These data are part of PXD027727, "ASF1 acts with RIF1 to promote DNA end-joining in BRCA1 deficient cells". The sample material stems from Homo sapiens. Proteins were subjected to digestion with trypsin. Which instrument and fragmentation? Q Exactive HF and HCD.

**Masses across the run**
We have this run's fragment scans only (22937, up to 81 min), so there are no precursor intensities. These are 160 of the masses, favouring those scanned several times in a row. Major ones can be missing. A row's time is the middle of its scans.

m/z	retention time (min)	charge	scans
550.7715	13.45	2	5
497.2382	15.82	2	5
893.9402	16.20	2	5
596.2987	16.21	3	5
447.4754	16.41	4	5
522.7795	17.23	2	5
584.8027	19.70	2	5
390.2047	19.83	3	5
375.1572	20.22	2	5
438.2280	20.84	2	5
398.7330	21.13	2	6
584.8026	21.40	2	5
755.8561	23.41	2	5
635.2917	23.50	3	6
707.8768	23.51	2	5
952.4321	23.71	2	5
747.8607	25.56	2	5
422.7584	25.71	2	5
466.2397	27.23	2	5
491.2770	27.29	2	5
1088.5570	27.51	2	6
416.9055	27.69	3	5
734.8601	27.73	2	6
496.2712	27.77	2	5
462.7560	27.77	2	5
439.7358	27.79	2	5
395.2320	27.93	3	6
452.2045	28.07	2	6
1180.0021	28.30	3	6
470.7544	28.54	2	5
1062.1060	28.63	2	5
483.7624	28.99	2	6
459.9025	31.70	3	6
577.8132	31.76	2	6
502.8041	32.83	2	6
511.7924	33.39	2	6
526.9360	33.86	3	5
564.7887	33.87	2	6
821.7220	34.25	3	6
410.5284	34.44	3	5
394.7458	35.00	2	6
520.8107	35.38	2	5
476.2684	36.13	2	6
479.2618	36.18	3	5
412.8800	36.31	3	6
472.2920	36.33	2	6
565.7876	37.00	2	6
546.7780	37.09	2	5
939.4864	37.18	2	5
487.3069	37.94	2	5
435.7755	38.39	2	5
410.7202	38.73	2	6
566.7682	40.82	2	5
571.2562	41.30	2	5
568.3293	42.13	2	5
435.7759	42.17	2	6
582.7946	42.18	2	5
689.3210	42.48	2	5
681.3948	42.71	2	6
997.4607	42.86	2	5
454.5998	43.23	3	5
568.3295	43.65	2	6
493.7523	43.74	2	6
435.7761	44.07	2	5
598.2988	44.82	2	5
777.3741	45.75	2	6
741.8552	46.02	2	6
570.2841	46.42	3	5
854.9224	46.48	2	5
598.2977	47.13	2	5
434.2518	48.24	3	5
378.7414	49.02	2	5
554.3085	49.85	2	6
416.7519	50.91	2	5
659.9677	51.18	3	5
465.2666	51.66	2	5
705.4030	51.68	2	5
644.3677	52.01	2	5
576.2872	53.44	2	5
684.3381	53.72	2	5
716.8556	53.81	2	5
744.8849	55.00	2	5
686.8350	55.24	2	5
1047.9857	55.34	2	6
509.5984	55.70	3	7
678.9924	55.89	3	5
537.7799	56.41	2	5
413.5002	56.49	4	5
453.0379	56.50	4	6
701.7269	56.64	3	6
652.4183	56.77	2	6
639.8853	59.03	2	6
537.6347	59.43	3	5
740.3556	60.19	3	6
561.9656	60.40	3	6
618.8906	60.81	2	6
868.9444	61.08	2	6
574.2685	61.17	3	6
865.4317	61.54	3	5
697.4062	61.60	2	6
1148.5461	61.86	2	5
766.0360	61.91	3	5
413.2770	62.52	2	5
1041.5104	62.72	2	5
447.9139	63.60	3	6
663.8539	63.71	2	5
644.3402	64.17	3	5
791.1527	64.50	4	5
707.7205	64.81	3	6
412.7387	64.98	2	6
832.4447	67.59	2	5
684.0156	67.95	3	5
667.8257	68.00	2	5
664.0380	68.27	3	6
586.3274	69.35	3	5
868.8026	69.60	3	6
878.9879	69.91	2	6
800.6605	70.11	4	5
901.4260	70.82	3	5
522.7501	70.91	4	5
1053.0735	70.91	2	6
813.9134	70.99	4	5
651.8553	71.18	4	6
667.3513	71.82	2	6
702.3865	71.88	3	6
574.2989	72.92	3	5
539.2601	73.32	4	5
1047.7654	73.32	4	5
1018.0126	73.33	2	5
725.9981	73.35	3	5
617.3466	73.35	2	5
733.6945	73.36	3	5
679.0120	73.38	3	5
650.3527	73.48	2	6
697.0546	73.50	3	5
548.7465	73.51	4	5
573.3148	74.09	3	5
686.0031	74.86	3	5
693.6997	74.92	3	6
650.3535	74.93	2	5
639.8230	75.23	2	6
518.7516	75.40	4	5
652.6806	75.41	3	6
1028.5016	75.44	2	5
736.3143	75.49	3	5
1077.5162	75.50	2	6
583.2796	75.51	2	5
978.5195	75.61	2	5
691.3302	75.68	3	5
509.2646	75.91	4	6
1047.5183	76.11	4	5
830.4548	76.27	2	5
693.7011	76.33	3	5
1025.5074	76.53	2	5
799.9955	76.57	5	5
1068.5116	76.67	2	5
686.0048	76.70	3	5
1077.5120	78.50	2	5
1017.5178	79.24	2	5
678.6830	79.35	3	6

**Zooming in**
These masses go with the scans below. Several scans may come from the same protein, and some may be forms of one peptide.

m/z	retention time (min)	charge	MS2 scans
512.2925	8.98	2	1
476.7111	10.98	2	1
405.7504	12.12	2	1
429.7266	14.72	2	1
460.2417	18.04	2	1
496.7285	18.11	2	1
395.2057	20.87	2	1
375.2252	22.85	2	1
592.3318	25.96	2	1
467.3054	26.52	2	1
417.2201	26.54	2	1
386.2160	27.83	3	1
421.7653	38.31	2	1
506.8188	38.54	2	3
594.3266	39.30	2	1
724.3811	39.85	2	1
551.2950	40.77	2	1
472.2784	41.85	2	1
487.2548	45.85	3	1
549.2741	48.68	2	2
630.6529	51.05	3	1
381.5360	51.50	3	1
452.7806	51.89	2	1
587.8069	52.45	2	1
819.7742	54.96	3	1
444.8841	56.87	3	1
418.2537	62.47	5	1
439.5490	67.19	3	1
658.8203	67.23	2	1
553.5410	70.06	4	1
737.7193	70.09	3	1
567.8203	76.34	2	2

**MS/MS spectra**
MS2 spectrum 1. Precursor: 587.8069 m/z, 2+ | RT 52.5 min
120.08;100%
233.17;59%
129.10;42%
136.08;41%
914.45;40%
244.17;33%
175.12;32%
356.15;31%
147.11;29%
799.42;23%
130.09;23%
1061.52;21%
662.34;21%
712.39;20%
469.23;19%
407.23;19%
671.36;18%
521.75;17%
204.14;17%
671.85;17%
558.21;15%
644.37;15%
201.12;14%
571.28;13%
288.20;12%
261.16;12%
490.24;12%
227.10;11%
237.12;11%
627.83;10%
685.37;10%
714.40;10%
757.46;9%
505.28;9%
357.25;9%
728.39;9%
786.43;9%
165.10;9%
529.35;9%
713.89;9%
Peak assignments:
m/z 147.11: y1
m/z 244.17: y2
m/z 357.25: y3
m/z 712.39: y6
m/z 799.42: y7
m/z 914.45: y8
m/z 1061.52: y9
m/z 261.16: b2
m/z 129.10: y1-18
m/z 130.09: y1-17
m/z 233.17: a2
m/z 227.10: int. PE
m/z 356.15: int. PEE
m/z 469.23: int. PEEL
m/z 120.08: immonium F
Proposed peptides:
1. IFDSPEELPK (confidence 0.99)
Protein: Nuclear pore complex protein Nup214 (NUP214, P35658)

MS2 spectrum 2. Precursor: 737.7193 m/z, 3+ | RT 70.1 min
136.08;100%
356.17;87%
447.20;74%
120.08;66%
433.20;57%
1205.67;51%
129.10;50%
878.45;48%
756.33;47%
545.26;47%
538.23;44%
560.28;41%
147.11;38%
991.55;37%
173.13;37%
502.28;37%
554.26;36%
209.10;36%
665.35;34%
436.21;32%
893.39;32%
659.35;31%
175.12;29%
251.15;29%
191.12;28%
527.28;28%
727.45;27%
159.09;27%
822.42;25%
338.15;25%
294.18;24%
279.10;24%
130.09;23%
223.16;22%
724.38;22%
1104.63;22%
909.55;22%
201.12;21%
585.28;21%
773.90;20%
Peak assignments:
m/z 147.11: y1
m/z 294.18: y2
m/z 502.28: y4
m/z 665.35: y5
m/z 878.45: y7
m/z 991.55: y8
m/z 1104.63: y9
m/z 1205.67: y10
m/z 356.17: b3
m/z 756.33: b7
m/z 893.39: b8
m/z 447.20: b8(2+)
m/z 554.26: b10(2+)
m/z 724.38: b13(2+)
m/z 773.90: b14(2+)
m/z 129.10: y1-18
m/z 130.09: y1-17
m/z 545.26: b10-18(2+)
m/z 191.12: a2
m/z 209.10: int. AH
m/z 223.16: int. HI-28
m/z 251.15: int. HI
m/z 120.08: immonium F
m/z 136.08: immonium Y
Proposed peptides:
1. FAHIDGDHLTLLNVYHAFK (confidence 0.99)
Protein: ATP-dependent RNA helicase DHX15 (DHX15, O43143)

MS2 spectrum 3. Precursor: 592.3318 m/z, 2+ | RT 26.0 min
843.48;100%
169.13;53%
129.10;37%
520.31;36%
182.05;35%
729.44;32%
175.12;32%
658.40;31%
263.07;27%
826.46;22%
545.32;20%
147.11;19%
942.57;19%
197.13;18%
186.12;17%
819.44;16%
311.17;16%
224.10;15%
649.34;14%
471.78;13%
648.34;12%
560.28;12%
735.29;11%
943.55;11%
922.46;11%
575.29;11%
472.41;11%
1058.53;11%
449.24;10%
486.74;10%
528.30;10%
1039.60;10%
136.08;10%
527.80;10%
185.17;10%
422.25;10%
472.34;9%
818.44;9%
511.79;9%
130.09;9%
Peak assignments:
m/z 175.12: y1
m/z 545.32: y4
m/z 658.40: y5
m/z 729.44: y6
m/z 843.48: y7
m/z 422.25: y7(2+)
m/z 471.78: y8(2+)
m/z 1039.60: y9
m/z 520.31: y9(2+)
m/z 826.46: y7-17
m/z 511.79: y9-17(2+)
m/z 224.10: b3-18
m/z 169.13: int. PV-28
m/z 197.13: int. PV
m/z 311.17: int. PVN
Proposed peptides:
1. GSPVNALQNKR (confidence 0.99)
Protein: THO complex subunit 2 (THOC2, Q8NI27)

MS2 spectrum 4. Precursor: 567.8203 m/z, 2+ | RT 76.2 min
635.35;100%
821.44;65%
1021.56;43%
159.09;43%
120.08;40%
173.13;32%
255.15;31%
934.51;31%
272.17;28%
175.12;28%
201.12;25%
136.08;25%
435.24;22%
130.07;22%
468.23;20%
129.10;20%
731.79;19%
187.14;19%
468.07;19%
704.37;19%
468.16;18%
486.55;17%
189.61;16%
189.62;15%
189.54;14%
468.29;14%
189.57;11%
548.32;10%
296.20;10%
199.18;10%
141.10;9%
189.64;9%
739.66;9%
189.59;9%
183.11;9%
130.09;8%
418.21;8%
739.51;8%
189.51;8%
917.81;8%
Peak assignments:
m/z 175.12: y1
m/z 272.17: y2
m/z 435.24: y3
m/z 548.32: y4
m/z 635.35: y5
m/z 821.44: y6
m/z 934.51: y7
m/z 1021.56: y8
m/z 201.12: b2
m/z 255.15: y2-17
m/z 418.21: y3-17
m/z 183.11: b2-18
m/z 296.20: b3-18
m/z 173.13: a2
m/z 136.08: immonium Y
m/z 159.09: immonium W
Proposed peptides:
1. ISLWSLYPR (confidence 0.99)
Protein: Guanine nucleotide-binding protein subunit beta-like protein 1 (GNB1L, Q9BYB4)

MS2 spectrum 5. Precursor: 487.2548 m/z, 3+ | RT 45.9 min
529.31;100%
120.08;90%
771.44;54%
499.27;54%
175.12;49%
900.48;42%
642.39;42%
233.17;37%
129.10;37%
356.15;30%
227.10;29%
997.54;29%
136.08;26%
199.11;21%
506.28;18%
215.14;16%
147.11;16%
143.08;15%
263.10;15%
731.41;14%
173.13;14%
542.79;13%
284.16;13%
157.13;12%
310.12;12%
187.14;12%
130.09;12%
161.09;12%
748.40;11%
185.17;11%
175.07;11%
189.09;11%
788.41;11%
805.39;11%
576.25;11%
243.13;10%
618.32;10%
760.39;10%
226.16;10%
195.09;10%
Compared with scan 1, this peptide measures about 285.14 Da heavier. Shifted by that mass: that scan's y2 to 529.31 (y4 here), y3 to 642.39 (y5 here), y6 to 997.54 (y8 here).
Peak assignments:
m/z 175.12: y1
m/z 529.31: y4
m/z 642.39: y5
m/z 771.44: y6
m/z 900.48: y7
m/z 997.54: y8
m/z 499.27: y8(2+)
m/z 542.79: y9(2+)
m/z 233.17: a2
m/z 199.11: int. PE-28
m/z 215.14: int. EL-28
m/z 226.16: int. PK
m/z 227.10: int. PE
m/z 243.13: int. EL
m/z 263.10: int. FD
m/z 356.15: int. PEE
m/z 120.08: immonium F
Proposed peptides:
1. IFDSPEELPKER (confidence 0.99)
Protein: Nuclear pore complex protein Nup214 (NUP214, P35658)

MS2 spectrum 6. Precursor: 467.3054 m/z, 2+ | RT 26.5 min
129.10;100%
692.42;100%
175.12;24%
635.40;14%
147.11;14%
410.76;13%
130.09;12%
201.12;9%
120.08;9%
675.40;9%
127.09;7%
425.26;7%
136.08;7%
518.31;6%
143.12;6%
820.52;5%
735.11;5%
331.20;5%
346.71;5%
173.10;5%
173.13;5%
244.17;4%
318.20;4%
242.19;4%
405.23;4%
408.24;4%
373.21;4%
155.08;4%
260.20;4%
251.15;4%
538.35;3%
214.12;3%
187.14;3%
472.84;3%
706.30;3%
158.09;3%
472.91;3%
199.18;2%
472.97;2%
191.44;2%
Peak assignments:
m/z 175.12: y1
m/z 425.26: y3
m/z 538.35: y4
m/z 635.40: y5
m/z 318.20: y5(2+)
m/z 692.42: y6
m/z 346.71: y6(2+)
m/z 820.52: y7
m/z 410.76: y7(2+)
m/z 242.19: b2
m/z 158.09: y1-17
m/z 408.24: y3-17
m/z 675.40: y6-17
m/z 127.09: int. GP-28
m/z 155.08: int. GP
m/z 251.15: int. LH
m/z 405.23: int. GPLH
Proposed peptides:
1. IKGPLHIR (confidence 0.99)
Protein: Iron-sulfur cluster assembly factor IBA57, mitochondrial (IBA57, Q5T440)

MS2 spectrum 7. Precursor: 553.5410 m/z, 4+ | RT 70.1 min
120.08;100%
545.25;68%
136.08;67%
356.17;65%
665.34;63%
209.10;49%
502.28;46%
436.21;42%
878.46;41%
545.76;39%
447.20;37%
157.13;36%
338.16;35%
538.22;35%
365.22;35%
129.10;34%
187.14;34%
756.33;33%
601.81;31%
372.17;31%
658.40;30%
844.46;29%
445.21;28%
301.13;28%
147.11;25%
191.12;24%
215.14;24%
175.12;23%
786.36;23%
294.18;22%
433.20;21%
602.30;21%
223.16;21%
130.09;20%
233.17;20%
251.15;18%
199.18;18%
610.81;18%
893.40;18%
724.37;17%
Same neutral mass as scan 2, at another charge and at about the same time. Recurring here: scan 2's b8, b8(2+), b13(2+), y1, y2, y4, y5 and y7.
Peak assignments:
m/z 147.11: y1
m/z 294.18: y2
m/z 365.22: y3
m/z 502.28: y4
m/z 665.34: y5
m/z 878.46: y7
m/z 356.17: b3
m/z 756.33: b7
m/z 893.40: b8
m/z 447.20: b8(2+)
m/z 610.81: b11(2+)
m/z 724.37: b13(2+)
m/z 129.10: y1-18
m/z 130.09: y1-17
m/z 338.16: b3-18
m/z 601.81: b11-18(2+)
m/z 191.12: a2
m/z 187.14: int. LT-28
m/z 209.10: int. AH
m/z 215.14: int. LT
m/z 223.16: int. HI-28
m/z 251.15: int. HI
m/z 301.13: int. YH
m/z 372.17: int. YHA
m/z 120.08: immonium F
m/z 136.08: immonium Y
Proposed peptides:
1. FAHIDGDHLTLLNVYHAFK (confidence 0.99)
Protein: ATP-dependent RNA helicase DHX15 (DHX15, O43143)

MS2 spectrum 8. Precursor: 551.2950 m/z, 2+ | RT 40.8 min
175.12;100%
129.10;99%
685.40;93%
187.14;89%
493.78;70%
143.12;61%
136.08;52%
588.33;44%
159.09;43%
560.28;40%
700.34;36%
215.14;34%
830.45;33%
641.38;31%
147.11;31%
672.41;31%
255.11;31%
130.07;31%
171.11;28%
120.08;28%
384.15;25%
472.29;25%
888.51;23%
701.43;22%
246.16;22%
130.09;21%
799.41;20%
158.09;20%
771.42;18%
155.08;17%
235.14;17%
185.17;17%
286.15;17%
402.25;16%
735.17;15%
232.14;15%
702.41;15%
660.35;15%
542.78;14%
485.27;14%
Peak assignments:
m/z 175.12: y1
m/z 402.25: y3
m/z 588.33: y4
m/z 830.45: y6
m/z 493.78: y7(2+)
m/z 700.34: b5
m/z 799.41: b6
m/z 158.09: y1-17
m/z 286.15: y2-17
m/z 485.27: y7-17(2+)
m/z 255.11: b2-17
m/z 384.15: b3-17
m/z 771.42: a6
m/z 542.78: precursor-17(2+)
m/z 159.09: immonium W
Proposed peptides:
1. DRELWVQR (confidence 0.99)
Protein: Ubiquitin-fold modifier-conjugating enzyme 1 (UFC1, Q9Y3C8)

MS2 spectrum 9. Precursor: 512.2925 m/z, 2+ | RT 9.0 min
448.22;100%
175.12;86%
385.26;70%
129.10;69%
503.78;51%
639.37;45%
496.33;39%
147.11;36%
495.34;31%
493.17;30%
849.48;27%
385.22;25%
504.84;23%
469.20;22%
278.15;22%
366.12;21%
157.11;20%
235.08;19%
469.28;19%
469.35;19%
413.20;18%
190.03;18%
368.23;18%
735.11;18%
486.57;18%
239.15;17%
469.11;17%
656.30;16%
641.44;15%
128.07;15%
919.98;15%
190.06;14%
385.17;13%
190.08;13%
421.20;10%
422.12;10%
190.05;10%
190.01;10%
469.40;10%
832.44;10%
Peak assignments:
m/z 175.12: y1
m/z 639.37: y5
m/z 385.22: b3
m/z 849.48: b7
m/z 157.11: y1-18
m/z 832.44: b7-17
m/z 503.78: precursor-17(2+)
Proposed peptides:
1. RIDAQHKR (confidence 0.80)
Protein: Propionyl-CoA carboxylase beta chain, mitochondrial (PCCB, P05166), if the peptide is right

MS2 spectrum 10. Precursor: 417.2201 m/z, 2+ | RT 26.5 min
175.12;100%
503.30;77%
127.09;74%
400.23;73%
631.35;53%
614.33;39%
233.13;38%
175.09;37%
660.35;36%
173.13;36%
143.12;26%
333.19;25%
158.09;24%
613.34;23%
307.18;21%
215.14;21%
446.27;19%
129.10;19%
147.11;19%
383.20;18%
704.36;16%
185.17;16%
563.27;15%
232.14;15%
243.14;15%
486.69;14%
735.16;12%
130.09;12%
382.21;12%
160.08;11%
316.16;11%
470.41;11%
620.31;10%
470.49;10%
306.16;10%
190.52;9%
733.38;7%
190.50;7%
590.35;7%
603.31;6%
Peak assignments:
m/z 175.12: y1
m/z 232.14: y2
m/z 333.19: y3
m/z 446.27: y4
m/z 503.30: y5
m/z 631.35: y6
m/z 158.09: y1-17
m/z 316.16: y3-17
m/z 613.34: y6-18
m/z 614.33: y6-17
m/z 307.18: y6-18(2+)
m/z 175.09: a2
m/z 215.14: int. LT
Proposed peptides:
1. AMQGLTGR (confidence 0.99)
Protein: Splicing factor U2AF 65 kDa subunit (U2AF2, P26368)

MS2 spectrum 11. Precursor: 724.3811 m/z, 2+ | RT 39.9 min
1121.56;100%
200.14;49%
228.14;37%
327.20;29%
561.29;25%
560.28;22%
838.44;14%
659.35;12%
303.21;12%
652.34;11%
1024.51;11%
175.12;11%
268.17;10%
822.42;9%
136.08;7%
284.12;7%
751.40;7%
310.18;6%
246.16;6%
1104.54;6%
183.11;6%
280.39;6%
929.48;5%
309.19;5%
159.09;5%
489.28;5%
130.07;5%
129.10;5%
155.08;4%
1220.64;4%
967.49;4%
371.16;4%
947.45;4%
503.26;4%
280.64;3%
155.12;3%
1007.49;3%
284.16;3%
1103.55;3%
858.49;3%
Peak assignments:
m/z 175.12: y1
m/z 303.21: y2
m/z 489.28: y4
m/z 652.34: y5
m/z 838.44: y7
m/z 967.49: y8
m/z 1024.51: y9
m/z 1121.56: y10
m/z 561.29: y10(2+)
m/z 1220.64: y11
m/z 228.14: b2
m/z 327.20: b3
m/z 1103.55: y10-18
m/z 1104.54: y10-17
m/z 309.19: b3-18
m/z 310.18: b3-17
m/z 200.14: a2
m/z 155.08: int. PG
m/z 284.12: int. PGE
m/z 371.16: int. PGES
m/z 136.08: immonium Y
Proposed peptides:
1. NLVPGESVYGEKR (confidence 0.99)
Protein: rRNA 2'-O-methyltransferase fibrillarin (FBL, P22087)

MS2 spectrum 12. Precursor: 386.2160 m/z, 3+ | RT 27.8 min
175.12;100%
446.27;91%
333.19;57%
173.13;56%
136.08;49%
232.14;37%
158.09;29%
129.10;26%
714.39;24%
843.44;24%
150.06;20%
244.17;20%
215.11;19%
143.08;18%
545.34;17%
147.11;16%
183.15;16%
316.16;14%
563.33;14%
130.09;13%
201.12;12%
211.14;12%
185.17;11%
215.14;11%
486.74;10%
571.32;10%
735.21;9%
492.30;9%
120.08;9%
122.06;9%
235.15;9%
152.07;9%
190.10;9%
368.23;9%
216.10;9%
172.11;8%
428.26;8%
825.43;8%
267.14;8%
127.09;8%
Peak assignments:
m/z 147.11: y1
m/z 244.17: y2
m/z 714.39: y6
m/z 843.44: y7
m/z 201.12: b2
m/z 129.10: y1-18
m/z 130.09: y1-17
m/z 825.43: y7-18
m/z 173.13: a2
Proposed peptides:
1. LSLEGERQPK (confidence 0.99)
Protein: Nuclear pore complex protein Nup214 (NUP214, P35658)

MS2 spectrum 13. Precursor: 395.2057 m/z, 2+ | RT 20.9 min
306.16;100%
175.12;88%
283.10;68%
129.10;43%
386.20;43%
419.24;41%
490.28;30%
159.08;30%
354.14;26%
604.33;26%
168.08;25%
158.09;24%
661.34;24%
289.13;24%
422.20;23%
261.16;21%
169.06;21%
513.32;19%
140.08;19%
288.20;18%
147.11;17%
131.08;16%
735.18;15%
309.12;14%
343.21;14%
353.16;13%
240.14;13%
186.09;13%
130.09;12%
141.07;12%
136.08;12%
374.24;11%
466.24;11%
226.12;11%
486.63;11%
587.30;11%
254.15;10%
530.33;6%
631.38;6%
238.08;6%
Peak assignments:
m/z 175.12: y1
m/z 306.16: y2
m/z 419.24: y3
m/z 490.28: y4
m/z 604.33: y5
m/z 661.34: y6
m/z 186.09: b2
m/z 289.13: y2-17
m/z 587.30: y5-17
m/z 168.08: b2-18
m/z 169.06: b2-17
m/z 283.10: b3-17
m/z 353.16: b4-18
m/z 354.14: b4-17
m/z 466.24: b5-18
m/z 158.09: a2
m/z 386.20: precursor-18(2+)
Proposed peptides:
1. QGNAIMR (confidence 0.99)
Protein: Nuclear pore complex protein Nup107 (NUP107, P57740)

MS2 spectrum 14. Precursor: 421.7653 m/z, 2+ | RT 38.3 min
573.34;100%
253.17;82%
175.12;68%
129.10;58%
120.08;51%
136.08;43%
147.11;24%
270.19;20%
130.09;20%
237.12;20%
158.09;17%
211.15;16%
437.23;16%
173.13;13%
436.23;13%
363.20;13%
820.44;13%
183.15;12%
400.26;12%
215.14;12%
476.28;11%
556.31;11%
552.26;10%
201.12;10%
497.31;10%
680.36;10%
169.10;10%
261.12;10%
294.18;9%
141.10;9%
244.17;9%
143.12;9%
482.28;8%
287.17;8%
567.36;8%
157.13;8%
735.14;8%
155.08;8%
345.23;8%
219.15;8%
Peak assignments:
m/z 175.12: y1
m/z 363.20: y3
m/z 476.28: y4
m/z 573.34: y5
m/z 287.17: y5(2+)
m/z 270.19: b2
m/z 567.36: b5
m/z 158.09: y1-17
m/z 556.31: y5-17
m/z 253.17: b2-17
m/z 173.13: int. LS-28
m/z 183.15: int. PL-28
m/z 201.12: int. LS
m/z 211.15: int. PL
Proposed peptides:
1. LRPLSTR (confidence 0.98)
Protein: Nucleolar complex protein 2 homolog (NOC2L, Q9Y3T9)

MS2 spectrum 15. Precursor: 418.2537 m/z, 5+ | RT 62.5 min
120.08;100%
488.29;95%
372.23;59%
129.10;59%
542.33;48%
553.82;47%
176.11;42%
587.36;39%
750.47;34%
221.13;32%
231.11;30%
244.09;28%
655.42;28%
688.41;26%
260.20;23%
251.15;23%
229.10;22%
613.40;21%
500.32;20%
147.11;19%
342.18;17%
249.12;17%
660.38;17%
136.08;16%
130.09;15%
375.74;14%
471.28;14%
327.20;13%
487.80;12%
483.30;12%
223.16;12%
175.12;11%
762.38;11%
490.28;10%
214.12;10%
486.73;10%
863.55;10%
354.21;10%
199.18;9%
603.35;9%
Peak assignments:
m/z 147.11: y1
m/z 372.23: y4
m/z 500.32: y5
m/z 613.40: y6
m/z 750.47: y7
m/z 375.74: y7(2+)
m/z 863.55: y8
m/z 553.82: y10(2+)
m/z 603.35: y11(2+)
m/z 660.38: y13(2+)
m/z 542.33: b6
m/z 655.42: b7
m/z 129.10: y1-18
m/z 130.09: y1-17
m/z 354.21: y4-18
m/z 483.30: y5-17
m/z 487.80: y9-17(2+)
m/z 214.12: int. AAA
m/z 327.20: int. LAAA
Proposed peptides:
1. SKLAAAILGGVDQIHIKPGAK (confidence 0.99)
Protein: rRNA 2'-O-methyltransferase fibrillarin (FBL, P22087)

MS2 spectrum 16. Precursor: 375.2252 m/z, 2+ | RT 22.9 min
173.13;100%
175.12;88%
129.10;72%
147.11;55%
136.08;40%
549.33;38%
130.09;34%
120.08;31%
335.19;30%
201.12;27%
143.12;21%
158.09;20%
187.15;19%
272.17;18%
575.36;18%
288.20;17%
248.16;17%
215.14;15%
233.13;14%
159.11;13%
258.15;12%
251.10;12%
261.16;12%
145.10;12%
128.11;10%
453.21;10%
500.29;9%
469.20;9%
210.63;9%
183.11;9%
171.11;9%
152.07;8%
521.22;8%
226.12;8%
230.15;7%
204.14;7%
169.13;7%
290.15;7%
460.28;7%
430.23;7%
Peak assignments:
m/z 147.11: y1
m/z 248.16: y2
m/z 335.19: y3
m/z 549.33: y5
m/z 201.12: b2
m/z 129.10: y1-18
m/z 130.09: y1-17
m/z 230.15: y2-18
m/z 183.11: b2-18
m/z 173.13: a2
Proposed peptides:
1. TVTLSTK (confidence 0.98)
Protein: Zinc finger CCCH domain-containing protein 11A (ZC3H11A, O75152) (or a close relative)

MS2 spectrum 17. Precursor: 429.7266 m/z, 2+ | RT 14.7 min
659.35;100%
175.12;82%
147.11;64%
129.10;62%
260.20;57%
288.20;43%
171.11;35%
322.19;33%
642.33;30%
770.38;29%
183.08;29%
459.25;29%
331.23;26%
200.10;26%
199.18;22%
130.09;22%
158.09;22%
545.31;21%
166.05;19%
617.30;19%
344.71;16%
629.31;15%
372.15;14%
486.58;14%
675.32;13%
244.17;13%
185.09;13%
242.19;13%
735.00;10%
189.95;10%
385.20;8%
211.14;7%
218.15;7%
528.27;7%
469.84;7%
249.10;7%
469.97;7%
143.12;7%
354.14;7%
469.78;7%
Peak assignments:
m/z 175.12: y1
m/z 288.20: y2
m/z 545.31: y4
m/z 659.35: y5
m/z 200.10: b2
m/z 158.09: y1-17
m/z 642.33: y5-17
m/z 770.38: y6-17
m/z 385.20: y6-18(2+)
m/z 183.08: b2-17
m/z 354.14: int. NQE-18
m/z 372.15: int. NQE
Proposed peptides:
1. AQNQELR (confidence 0.98)
Protein: Centromere protein F (CENPF, P49454)

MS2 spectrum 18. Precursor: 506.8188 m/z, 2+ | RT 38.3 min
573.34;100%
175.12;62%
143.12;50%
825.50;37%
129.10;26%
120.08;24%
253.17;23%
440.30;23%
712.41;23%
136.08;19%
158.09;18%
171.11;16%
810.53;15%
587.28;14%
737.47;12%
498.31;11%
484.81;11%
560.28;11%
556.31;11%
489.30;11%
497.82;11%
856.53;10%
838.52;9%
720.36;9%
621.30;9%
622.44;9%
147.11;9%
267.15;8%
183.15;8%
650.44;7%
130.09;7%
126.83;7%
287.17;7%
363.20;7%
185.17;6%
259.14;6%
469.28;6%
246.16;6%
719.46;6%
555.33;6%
Relative to scan 14, this peptide measures about 170.11 Da heavier. The peaks in common include scan 14's y1, y3, y5 and y5(2+). Shifted by that mass: that scan's b2 to 440.30 (b4 here), b5 to 737.47 (b7 here).
Peak assignments:
m/z 175.12: y1
m/z 363.20: y3
m/z 573.34: y5
m/z 287.17: y5(2+)
m/z 171.11: b2
m/z 440.30: b4
m/z 650.44: b6
m/z 737.47: b7
m/z 838.52: b8
m/z 158.09: y1-17
m/z 259.14: y2-17
m/z 555.33: y5-18
m/z 556.31: y5-17
m/z 712.41: y6-17
m/z 825.50: y7-17
m/z 719.46: b7-18
m/z 143.12: a2
m/z 622.44: a6
m/z 810.53: a8
m/z 497.82: precursor-18(2+)
Proposed peptides:
1. GILRPLSTR (confidence 0.99)
Protein: Nucleolar complex protein 2 homolog (NOC2L, Q9Y3T9)

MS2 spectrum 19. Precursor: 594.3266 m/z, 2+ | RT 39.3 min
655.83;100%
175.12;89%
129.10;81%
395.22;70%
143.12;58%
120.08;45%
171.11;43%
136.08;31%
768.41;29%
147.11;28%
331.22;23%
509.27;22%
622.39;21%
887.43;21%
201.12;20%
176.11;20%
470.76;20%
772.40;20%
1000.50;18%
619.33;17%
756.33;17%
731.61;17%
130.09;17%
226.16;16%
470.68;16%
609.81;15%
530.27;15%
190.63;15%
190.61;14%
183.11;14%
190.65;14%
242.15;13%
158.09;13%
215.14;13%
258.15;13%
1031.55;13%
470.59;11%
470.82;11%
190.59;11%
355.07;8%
Peak assignments:
m/z 175.12: y1
m/z 331.22: y2
m/z 395.22: y6(2+)
m/z 509.27: y8(2+)
m/z 171.11: b2
m/z 158.09: y1-17
m/z 530.27: y4-17
m/z 772.40: y6-17
m/z 887.43: y7-17
m/z 1000.50: y8-17
m/z 143.12: a2
Proposed peptides:
1. AVLDLESERR (confidence 0.90)
Protein: Helicase-like transcription factor (HLTF, Q14527)

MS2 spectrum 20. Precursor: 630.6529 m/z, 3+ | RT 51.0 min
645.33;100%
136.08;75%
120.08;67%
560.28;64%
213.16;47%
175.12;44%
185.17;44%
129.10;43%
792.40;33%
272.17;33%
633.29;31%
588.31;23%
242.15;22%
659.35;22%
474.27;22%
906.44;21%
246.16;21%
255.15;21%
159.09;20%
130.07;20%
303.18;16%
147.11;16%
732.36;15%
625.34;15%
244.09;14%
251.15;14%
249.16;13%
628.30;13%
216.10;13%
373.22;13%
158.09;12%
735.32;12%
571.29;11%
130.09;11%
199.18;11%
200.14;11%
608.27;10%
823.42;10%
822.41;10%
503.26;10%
Peak assignments:
m/z 175.12: y1
m/z 272.17: y2
m/z 373.22: y3
m/z 474.27: y4
m/z 588.31: y5
m/z 645.33: y6
m/z 792.40: y7
m/z 906.44: y8
m/z 213.16: b2
m/z 158.09: y1-17
m/z 255.15: y2-17
m/z 571.29: y5-17
m/z 628.30: y6-17
m/z 185.17: a2
m/z 216.10: int. SQ
m/z 242.15: int. LQ
m/z 244.09: int. QD
m/z 120.08: immonium F
Proposed peptides:
1. VLLQASQDENFGNTTPR (confidence 0.99)
Protein: Nuclear pore complex protein Nup107 (NUP107, P57740)

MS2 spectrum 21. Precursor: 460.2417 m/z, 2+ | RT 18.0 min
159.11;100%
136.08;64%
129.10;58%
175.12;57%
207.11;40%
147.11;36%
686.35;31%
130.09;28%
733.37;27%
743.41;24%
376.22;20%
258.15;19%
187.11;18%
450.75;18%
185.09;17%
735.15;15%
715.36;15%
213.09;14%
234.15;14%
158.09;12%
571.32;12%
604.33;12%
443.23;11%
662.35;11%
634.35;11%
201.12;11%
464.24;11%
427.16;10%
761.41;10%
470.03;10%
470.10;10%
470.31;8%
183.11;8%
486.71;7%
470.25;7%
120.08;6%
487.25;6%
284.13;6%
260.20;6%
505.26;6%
Peak assignments:
m/z 147.11: y1
m/z 376.22: y3
m/z 505.26: y4
m/z 604.33: y5
m/z 733.37: y6
m/z 187.11: b2
m/z 129.10: y1-18
m/z 130.09: y1-17
m/z 258.15: y2-17
m/z 487.25: y4-18
m/z 715.36: y6-18
m/z 159.11: a2
Proposed peptides:
1. SVEVETQK (confidence 0.99)
Protein: Centromere protein F (CENPF, P49454)

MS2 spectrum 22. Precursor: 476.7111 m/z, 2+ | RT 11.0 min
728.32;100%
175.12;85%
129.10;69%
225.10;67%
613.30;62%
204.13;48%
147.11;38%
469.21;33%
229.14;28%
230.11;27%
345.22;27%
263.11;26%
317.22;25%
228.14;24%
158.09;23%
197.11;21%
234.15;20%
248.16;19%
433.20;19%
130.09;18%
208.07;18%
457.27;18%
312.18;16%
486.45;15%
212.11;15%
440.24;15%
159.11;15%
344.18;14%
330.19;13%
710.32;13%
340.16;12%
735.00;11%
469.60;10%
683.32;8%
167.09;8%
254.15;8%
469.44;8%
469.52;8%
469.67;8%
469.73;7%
Peak assignments:
m/z 175.12: y1
m/z 613.30: y5
m/z 728.32: y6
m/z 433.20: y7(2+)
m/z 225.10: b2
m/z 158.09: y1-17
m/z 197.11: a2
Proposed peptides:
1. SHDSSTYR (confidence 0.99)
Protein: THO complex subunit 2 (THOC2, Q8NI27)

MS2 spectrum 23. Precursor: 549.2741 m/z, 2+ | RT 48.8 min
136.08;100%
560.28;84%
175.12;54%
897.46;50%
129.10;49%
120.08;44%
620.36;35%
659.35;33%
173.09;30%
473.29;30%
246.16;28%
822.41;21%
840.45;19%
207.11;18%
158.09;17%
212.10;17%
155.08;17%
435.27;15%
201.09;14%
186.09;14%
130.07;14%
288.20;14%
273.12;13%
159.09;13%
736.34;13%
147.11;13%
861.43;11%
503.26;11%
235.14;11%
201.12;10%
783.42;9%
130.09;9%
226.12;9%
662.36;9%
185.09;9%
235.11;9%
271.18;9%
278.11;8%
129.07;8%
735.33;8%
Peak assignments:
m/z 175.12: y1
m/z 288.20: y2
m/z 473.29: y4
m/z 620.36: y5
m/z 783.42: y6
m/z 897.46: y8
m/z 201.09: b2
m/z 158.09: y1-17
m/z 271.18: y2-17
m/z 173.09: a2
m/z 186.09: int. GQ
m/z 278.11: int. GGY
m/z 120.08: immonium F
m/z 136.08: immonium Y
Proposed peptides:
1. AEGGYFGQIR (confidence 0.99)
Protein: THO complex subunit 2 (THOC2, Q8NI27)

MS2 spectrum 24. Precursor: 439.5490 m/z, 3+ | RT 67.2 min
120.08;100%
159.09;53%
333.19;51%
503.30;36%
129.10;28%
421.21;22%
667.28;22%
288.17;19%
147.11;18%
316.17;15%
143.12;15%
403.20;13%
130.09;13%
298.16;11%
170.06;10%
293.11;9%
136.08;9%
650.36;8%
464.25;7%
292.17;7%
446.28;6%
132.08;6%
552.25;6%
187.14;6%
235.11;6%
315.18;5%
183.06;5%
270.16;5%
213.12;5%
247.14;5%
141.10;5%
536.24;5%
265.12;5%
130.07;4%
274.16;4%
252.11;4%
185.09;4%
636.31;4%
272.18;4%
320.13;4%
Peak assignments:
m/z 147.11: y1
m/z 333.19: y2
m/z 503.30: y4
m/z 650.36: y5
m/z 292.17: b2
m/z 421.21: b3
m/z 552.25: b4
m/z 667.28: b5
m/z 129.10: y1-18
m/z 130.09: y1-17
m/z 315.18: y2-18
m/z 316.17: y2-17
m/z 274.16: b2-18
m/z 403.20: b3-18
m/z 265.12: int. YE-28
m/z 293.11: int. YE
m/z 320.13: int. DFG
m/z 120.08: immonium F
m/z 136.08: immonium Y
m/z 159.09: immonium W
Proposed peptides:
1. KYEMDFGIWK (confidence 0.99)
Protein: Nuclear pore complex protein Nup107 (NUP107, P57740)

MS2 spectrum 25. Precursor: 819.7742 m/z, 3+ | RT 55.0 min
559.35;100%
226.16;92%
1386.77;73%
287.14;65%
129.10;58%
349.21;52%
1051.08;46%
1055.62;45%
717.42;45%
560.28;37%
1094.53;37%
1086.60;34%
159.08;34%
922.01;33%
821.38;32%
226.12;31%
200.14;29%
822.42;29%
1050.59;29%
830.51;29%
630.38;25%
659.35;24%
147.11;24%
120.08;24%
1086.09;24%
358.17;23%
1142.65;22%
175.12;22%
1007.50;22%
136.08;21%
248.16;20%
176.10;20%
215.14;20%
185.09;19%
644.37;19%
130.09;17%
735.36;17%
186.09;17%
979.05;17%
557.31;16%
Peak assignments:
m/z 147.11: y1
m/z 248.16: y2
m/z 349.21: y3
m/z 559.35: y5
m/z 630.38: y6
m/z 717.42: y7
m/z 1055.62: y10
m/z 1142.65: y11
m/z 1386.77: y13
m/z 922.01: y18(2+)
m/z 1086.09: y22(2+)
m/z 159.08: b2
m/z 287.14: b3
m/z 358.17: b4
m/z 129.10: y1-18
m/z 130.09: y1-17
m/z 185.09: int. SP
m/z 186.09: int. GQ
m/z 215.14: int. IT
m/z 226.12: int. PQ
m/z 226.16: int. PK
m/z 557.31: int. PKPFS
m/z 120.08: immonium F
m/z 1086.60: y22(2+) 13C
Proposed peptides:
1. TGQAGSLSGSPKPFSPQLSAPITTK (confidence 0.99)
Protein: MYND-type zinc finger-containing chromatin reader ZMYND8 (ZMYND8, Q9ULU4)

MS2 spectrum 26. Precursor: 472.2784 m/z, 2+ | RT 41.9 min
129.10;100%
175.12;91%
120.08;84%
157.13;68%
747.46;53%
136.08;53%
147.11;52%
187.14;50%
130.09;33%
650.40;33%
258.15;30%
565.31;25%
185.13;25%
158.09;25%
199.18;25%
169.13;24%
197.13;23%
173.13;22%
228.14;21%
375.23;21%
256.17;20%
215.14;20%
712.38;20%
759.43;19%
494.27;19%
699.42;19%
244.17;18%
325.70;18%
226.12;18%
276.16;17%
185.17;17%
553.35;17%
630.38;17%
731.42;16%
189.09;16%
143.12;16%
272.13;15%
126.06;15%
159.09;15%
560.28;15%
Peak assignments:
m/z 147.11: y1
m/z 276.16: y2
m/z 375.23: y3
m/z 630.38: y6
m/z 759.43: y7
m/z 185.13: b2
m/z 129.10: y1-18
m/z 130.09: y1-17
m/z 258.15: y2-18
m/z 157.13: a2
m/z 256.17: int. AAL
m/z 272.13: int. EAA
Proposed peptides:
1. ALEAALVEK (confidence 0.99)
Protein: Centromere protein F (CENPF, P49454)

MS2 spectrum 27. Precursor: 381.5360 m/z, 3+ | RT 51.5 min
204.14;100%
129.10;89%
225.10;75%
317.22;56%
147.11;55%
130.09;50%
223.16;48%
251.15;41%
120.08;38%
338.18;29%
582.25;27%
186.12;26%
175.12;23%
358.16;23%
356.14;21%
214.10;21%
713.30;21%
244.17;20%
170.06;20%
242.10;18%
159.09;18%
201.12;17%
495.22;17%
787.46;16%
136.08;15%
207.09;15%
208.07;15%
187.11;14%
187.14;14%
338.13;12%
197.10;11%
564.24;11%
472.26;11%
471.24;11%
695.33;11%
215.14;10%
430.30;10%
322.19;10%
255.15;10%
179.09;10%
Peak assignments:
m/z 147.11: y1
m/z 204.14: y2
m/z 317.22: y3
m/z 430.30: y4
m/z 787.46: y7
m/z 356.14: b3
m/z 713.30: b6
m/z 129.10: y1-18
m/z 130.09: y1-17
m/z 186.12: y2-18
m/z 187.11: y2-17
m/z 338.13: b3-18
m/z 338.18: int. SHL
m/z 358.16: int. LED
m/z 471.24: int. LEDI
m/z 495.22: int. HLED
Proposed peptides:
1. MSHLEDILGK (confidence 0.99)
Protein: SUN domain-containing protein 1 (SUN1, O94901)

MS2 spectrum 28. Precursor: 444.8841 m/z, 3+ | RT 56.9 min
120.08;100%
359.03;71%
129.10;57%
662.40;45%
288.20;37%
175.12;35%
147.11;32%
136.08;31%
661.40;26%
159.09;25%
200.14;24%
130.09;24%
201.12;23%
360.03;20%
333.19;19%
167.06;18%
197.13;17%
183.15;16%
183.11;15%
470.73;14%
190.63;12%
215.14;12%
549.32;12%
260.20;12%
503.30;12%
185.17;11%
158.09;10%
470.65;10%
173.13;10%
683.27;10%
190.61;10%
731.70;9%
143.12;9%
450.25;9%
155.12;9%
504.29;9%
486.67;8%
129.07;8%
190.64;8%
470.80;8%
Relative to scan 24, the neutral mass is about 16.01 Da heavier. The peaks in common include scan 24's y1, y2 and y4. Shifted by that mass: scan 24's b5 to 683.27.
Peak assignments:
m/z 147.11: y1
m/z 333.19: y2
m/z 503.30: y4
m/z 683.27: b5
m/z 129.10: y1-18
m/z 130.09: y1-17
m/z 120.08: immonium F
m/z 136.08: immonium Y
m/z 159.09: immonium W
Proposed peptides:
1. KYEM[Oxidation]DFGIWK (confidence 0.90)
Protein: Nuclear pore complex protein Nup107 (NUP107, P57740)

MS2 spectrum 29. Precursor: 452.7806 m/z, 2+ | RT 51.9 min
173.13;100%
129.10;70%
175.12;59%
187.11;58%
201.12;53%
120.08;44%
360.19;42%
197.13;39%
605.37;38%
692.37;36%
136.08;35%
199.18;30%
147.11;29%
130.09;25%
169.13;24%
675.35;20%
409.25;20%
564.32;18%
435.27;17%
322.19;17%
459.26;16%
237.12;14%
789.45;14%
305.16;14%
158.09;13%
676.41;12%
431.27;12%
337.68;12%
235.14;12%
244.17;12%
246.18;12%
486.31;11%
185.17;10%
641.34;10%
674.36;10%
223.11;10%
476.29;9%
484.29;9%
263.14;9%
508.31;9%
Peak assignments:
m/z 147.11: y1
m/z 246.18: y2
m/z 409.25: y3
m/z 508.31: y4
m/z 605.37: y5
m/z 201.12: b2
m/z 129.10: y1-18
m/z 130.09: y1-17
m/z 173.13: a2
m/z 360.19: int. PVY
m/z 459.26: int. VPVY
m/z 136.08: immonium Y
Proposed peptides:
1. SLVPVYVK (confidence 0.99)
Protein: Activity-dependent neuroprotector homeobox protein 2 (ADNP2, Q6IQ32)

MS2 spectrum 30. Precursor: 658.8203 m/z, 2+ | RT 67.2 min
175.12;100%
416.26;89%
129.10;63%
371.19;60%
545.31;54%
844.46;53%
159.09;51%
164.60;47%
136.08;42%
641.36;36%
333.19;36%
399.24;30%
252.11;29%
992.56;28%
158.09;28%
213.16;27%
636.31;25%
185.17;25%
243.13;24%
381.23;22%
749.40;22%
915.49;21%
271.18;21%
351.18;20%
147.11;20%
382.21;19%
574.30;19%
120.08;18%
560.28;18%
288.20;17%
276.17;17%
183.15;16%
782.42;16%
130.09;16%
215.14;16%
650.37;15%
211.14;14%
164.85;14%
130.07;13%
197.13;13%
The same neutral mass as scan 24, at another charge and at about the same time. Recurring here: scan 24's y1, y2 and y5.
Peak assignments:
m/z 147.11: y1
m/z 333.19: y2
m/z 650.37: y5
m/z 129.10: y1-18
m/z 130.09: y1-17
m/z 120.08: immonium F
m/z 136.08: immonium Y
m/z 159.09: immonium W
Proposed peptides:
1. KYEMDFGIWK (confidence 0.90)
Protein: Nuclear pore complex protein Nup107 (NUP107, P57740)

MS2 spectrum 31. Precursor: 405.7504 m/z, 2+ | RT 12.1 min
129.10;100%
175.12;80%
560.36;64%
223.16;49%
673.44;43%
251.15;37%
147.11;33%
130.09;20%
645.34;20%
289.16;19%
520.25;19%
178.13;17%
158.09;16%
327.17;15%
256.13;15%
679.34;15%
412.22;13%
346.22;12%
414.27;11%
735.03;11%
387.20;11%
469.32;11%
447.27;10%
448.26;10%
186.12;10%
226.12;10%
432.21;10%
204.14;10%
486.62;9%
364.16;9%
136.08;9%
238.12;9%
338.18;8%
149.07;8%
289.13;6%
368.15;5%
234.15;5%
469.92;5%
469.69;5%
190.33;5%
Peak assignments:
m/z 175.12: y1
m/z 447.27: y4
m/z 560.36: y5
m/z 673.44: y6
m/z 251.15: b2
m/z 158.09: y1-17
m/z 346.22: b3-18
m/z 223.16: a2
m/z 186.12: int. GK
Proposed peptides:
1. HLLSGKR (confidence 0.98)
Protein: GTP-binding protein 4 (GTPBP4, Q9BZE4)

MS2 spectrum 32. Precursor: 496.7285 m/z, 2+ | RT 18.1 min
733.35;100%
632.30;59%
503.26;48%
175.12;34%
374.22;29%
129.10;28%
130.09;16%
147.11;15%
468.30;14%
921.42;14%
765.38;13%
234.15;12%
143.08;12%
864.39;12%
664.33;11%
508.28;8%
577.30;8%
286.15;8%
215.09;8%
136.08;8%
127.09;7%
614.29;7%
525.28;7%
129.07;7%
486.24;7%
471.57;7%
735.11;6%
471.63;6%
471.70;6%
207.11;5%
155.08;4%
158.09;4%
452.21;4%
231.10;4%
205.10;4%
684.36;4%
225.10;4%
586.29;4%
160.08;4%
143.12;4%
Peak assignments:
m/z 175.12: y1
m/z 374.22: y3
m/z 503.26: y4
m/z 632.30: y5
m/z 733.35: y6
m/z 864.39: y7
m/z 921.42: y8
m/z 129.07: b2
m/z 158.09: y1-17
m/z 286.15: y2-17
m/z 486.24: y4-17
m/z 614.29: y5-18
m/z 452.21: y8-18(2+)
m/z 231.10: int. TE
Proposed peptides:
1. AGMTEEAQR (confidence 0.99)
Protein: Nuclear pore complex protein Nup107 (NUP107, P57740)

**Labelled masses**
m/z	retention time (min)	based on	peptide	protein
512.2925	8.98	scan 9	RIDAQHKR (uncertain)	PCCB, if the peptide is right
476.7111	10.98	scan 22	SHDSSTYR	THOC2
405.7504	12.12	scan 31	HLLSGKR	GTPBP4
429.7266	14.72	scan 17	AQNQELR	CENPF
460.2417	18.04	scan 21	SVEVETQK	CENPF
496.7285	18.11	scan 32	AGMTEEAQR	NUP107
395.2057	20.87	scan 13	QGNAIMR	NUP107
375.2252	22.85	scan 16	TVTLSTK	ZC3H11A (or a close relative)
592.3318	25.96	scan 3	GSPVNALQNKR	THOC2
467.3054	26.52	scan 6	IKGPLHIR	IBA57
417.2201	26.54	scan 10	AMQGLTGR	U2AF2
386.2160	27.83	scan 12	LSLEGERQPK	NUP214
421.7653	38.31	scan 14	LRPLSTR	NOC2L
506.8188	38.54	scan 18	GILRPLSTR	NOC2L
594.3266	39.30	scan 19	AVLDLESERR	HLTF
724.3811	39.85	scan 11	NLVPGESVYGEKR	FBL
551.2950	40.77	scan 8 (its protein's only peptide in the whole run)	DRELWVQR	UFC1 (rests on one peptide)
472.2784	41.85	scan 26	ALEAALVEK	CENPF
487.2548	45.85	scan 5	IFDSPEELPKER	NUP214
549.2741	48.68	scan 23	AEGGYFGQIR	THOC2
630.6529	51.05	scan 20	VLLQASQDENFGNTTPR	NUP107
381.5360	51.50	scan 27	MSHLEDILGK	SUN1
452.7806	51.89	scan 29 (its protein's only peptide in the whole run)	SLVPVYVK	ADNP2 (rests on one peptide)
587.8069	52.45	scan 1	IFDSPEELPK	NUP214
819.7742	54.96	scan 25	TGQAGSLSGSPKPFSPQLSAPITTK	ZMYND8
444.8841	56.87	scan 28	KYEM[Oxidation]DFGIWK	NUP107
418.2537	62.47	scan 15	SKLAAAILGGVDQIHIKPGAK	FBL
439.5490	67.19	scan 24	KYEMDFGIWK	NUP107
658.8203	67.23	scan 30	KYEMDFGIWK	NUP107
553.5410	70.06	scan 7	FAHIDGDHLTLLNVYHAFK	DHX15
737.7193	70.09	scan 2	FAHIDGDHLTLLNVYHAFK	DHX15
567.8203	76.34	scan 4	ISLWSLYPR	GNB1L

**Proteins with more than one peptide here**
- Scans 1, 5 and 12: 3 peptides of Nuclear pore complex protein Nup214 (NUP214, P35658). These scans cover residues 27-38 and 420-429 of its 2090 residues.
- Scans 3, 22 and 23: 3 peptides of THO complex subunit 2 (THOC2, Q8NI27). These scans cover residues 36-43, 406-416 and 711-720 of its 1593 residues.
- Scans 11 and 15: 2 peptides of rRNA 2'-O-methyltransferase fibrillarin (FBL, P22087). These scans cover residues 110-122 and 142-162 of its 321 residues.
- Scans 13, 20, 24, 28, 30 and 32: 4 peptides of Nuclear pore complex protein Nup107 (NUP107, P57740). These scans cover residues 32-48, 356-364, 691-697 and 794-803 of its 925 residues.
- Scans 14 and 18: 2 peptides of Nucleolar complex protein 2 homolog (NOC2L, Q9Y3T9). These scans cover residues 685-693 of its 749 residues.
- Scans 17, 21 and 26: 3 peptides of Centromere protein F (CENPF, P49454). These scans cover residues 285-291, 690-697 and 2092-2100 of its 3114 residues.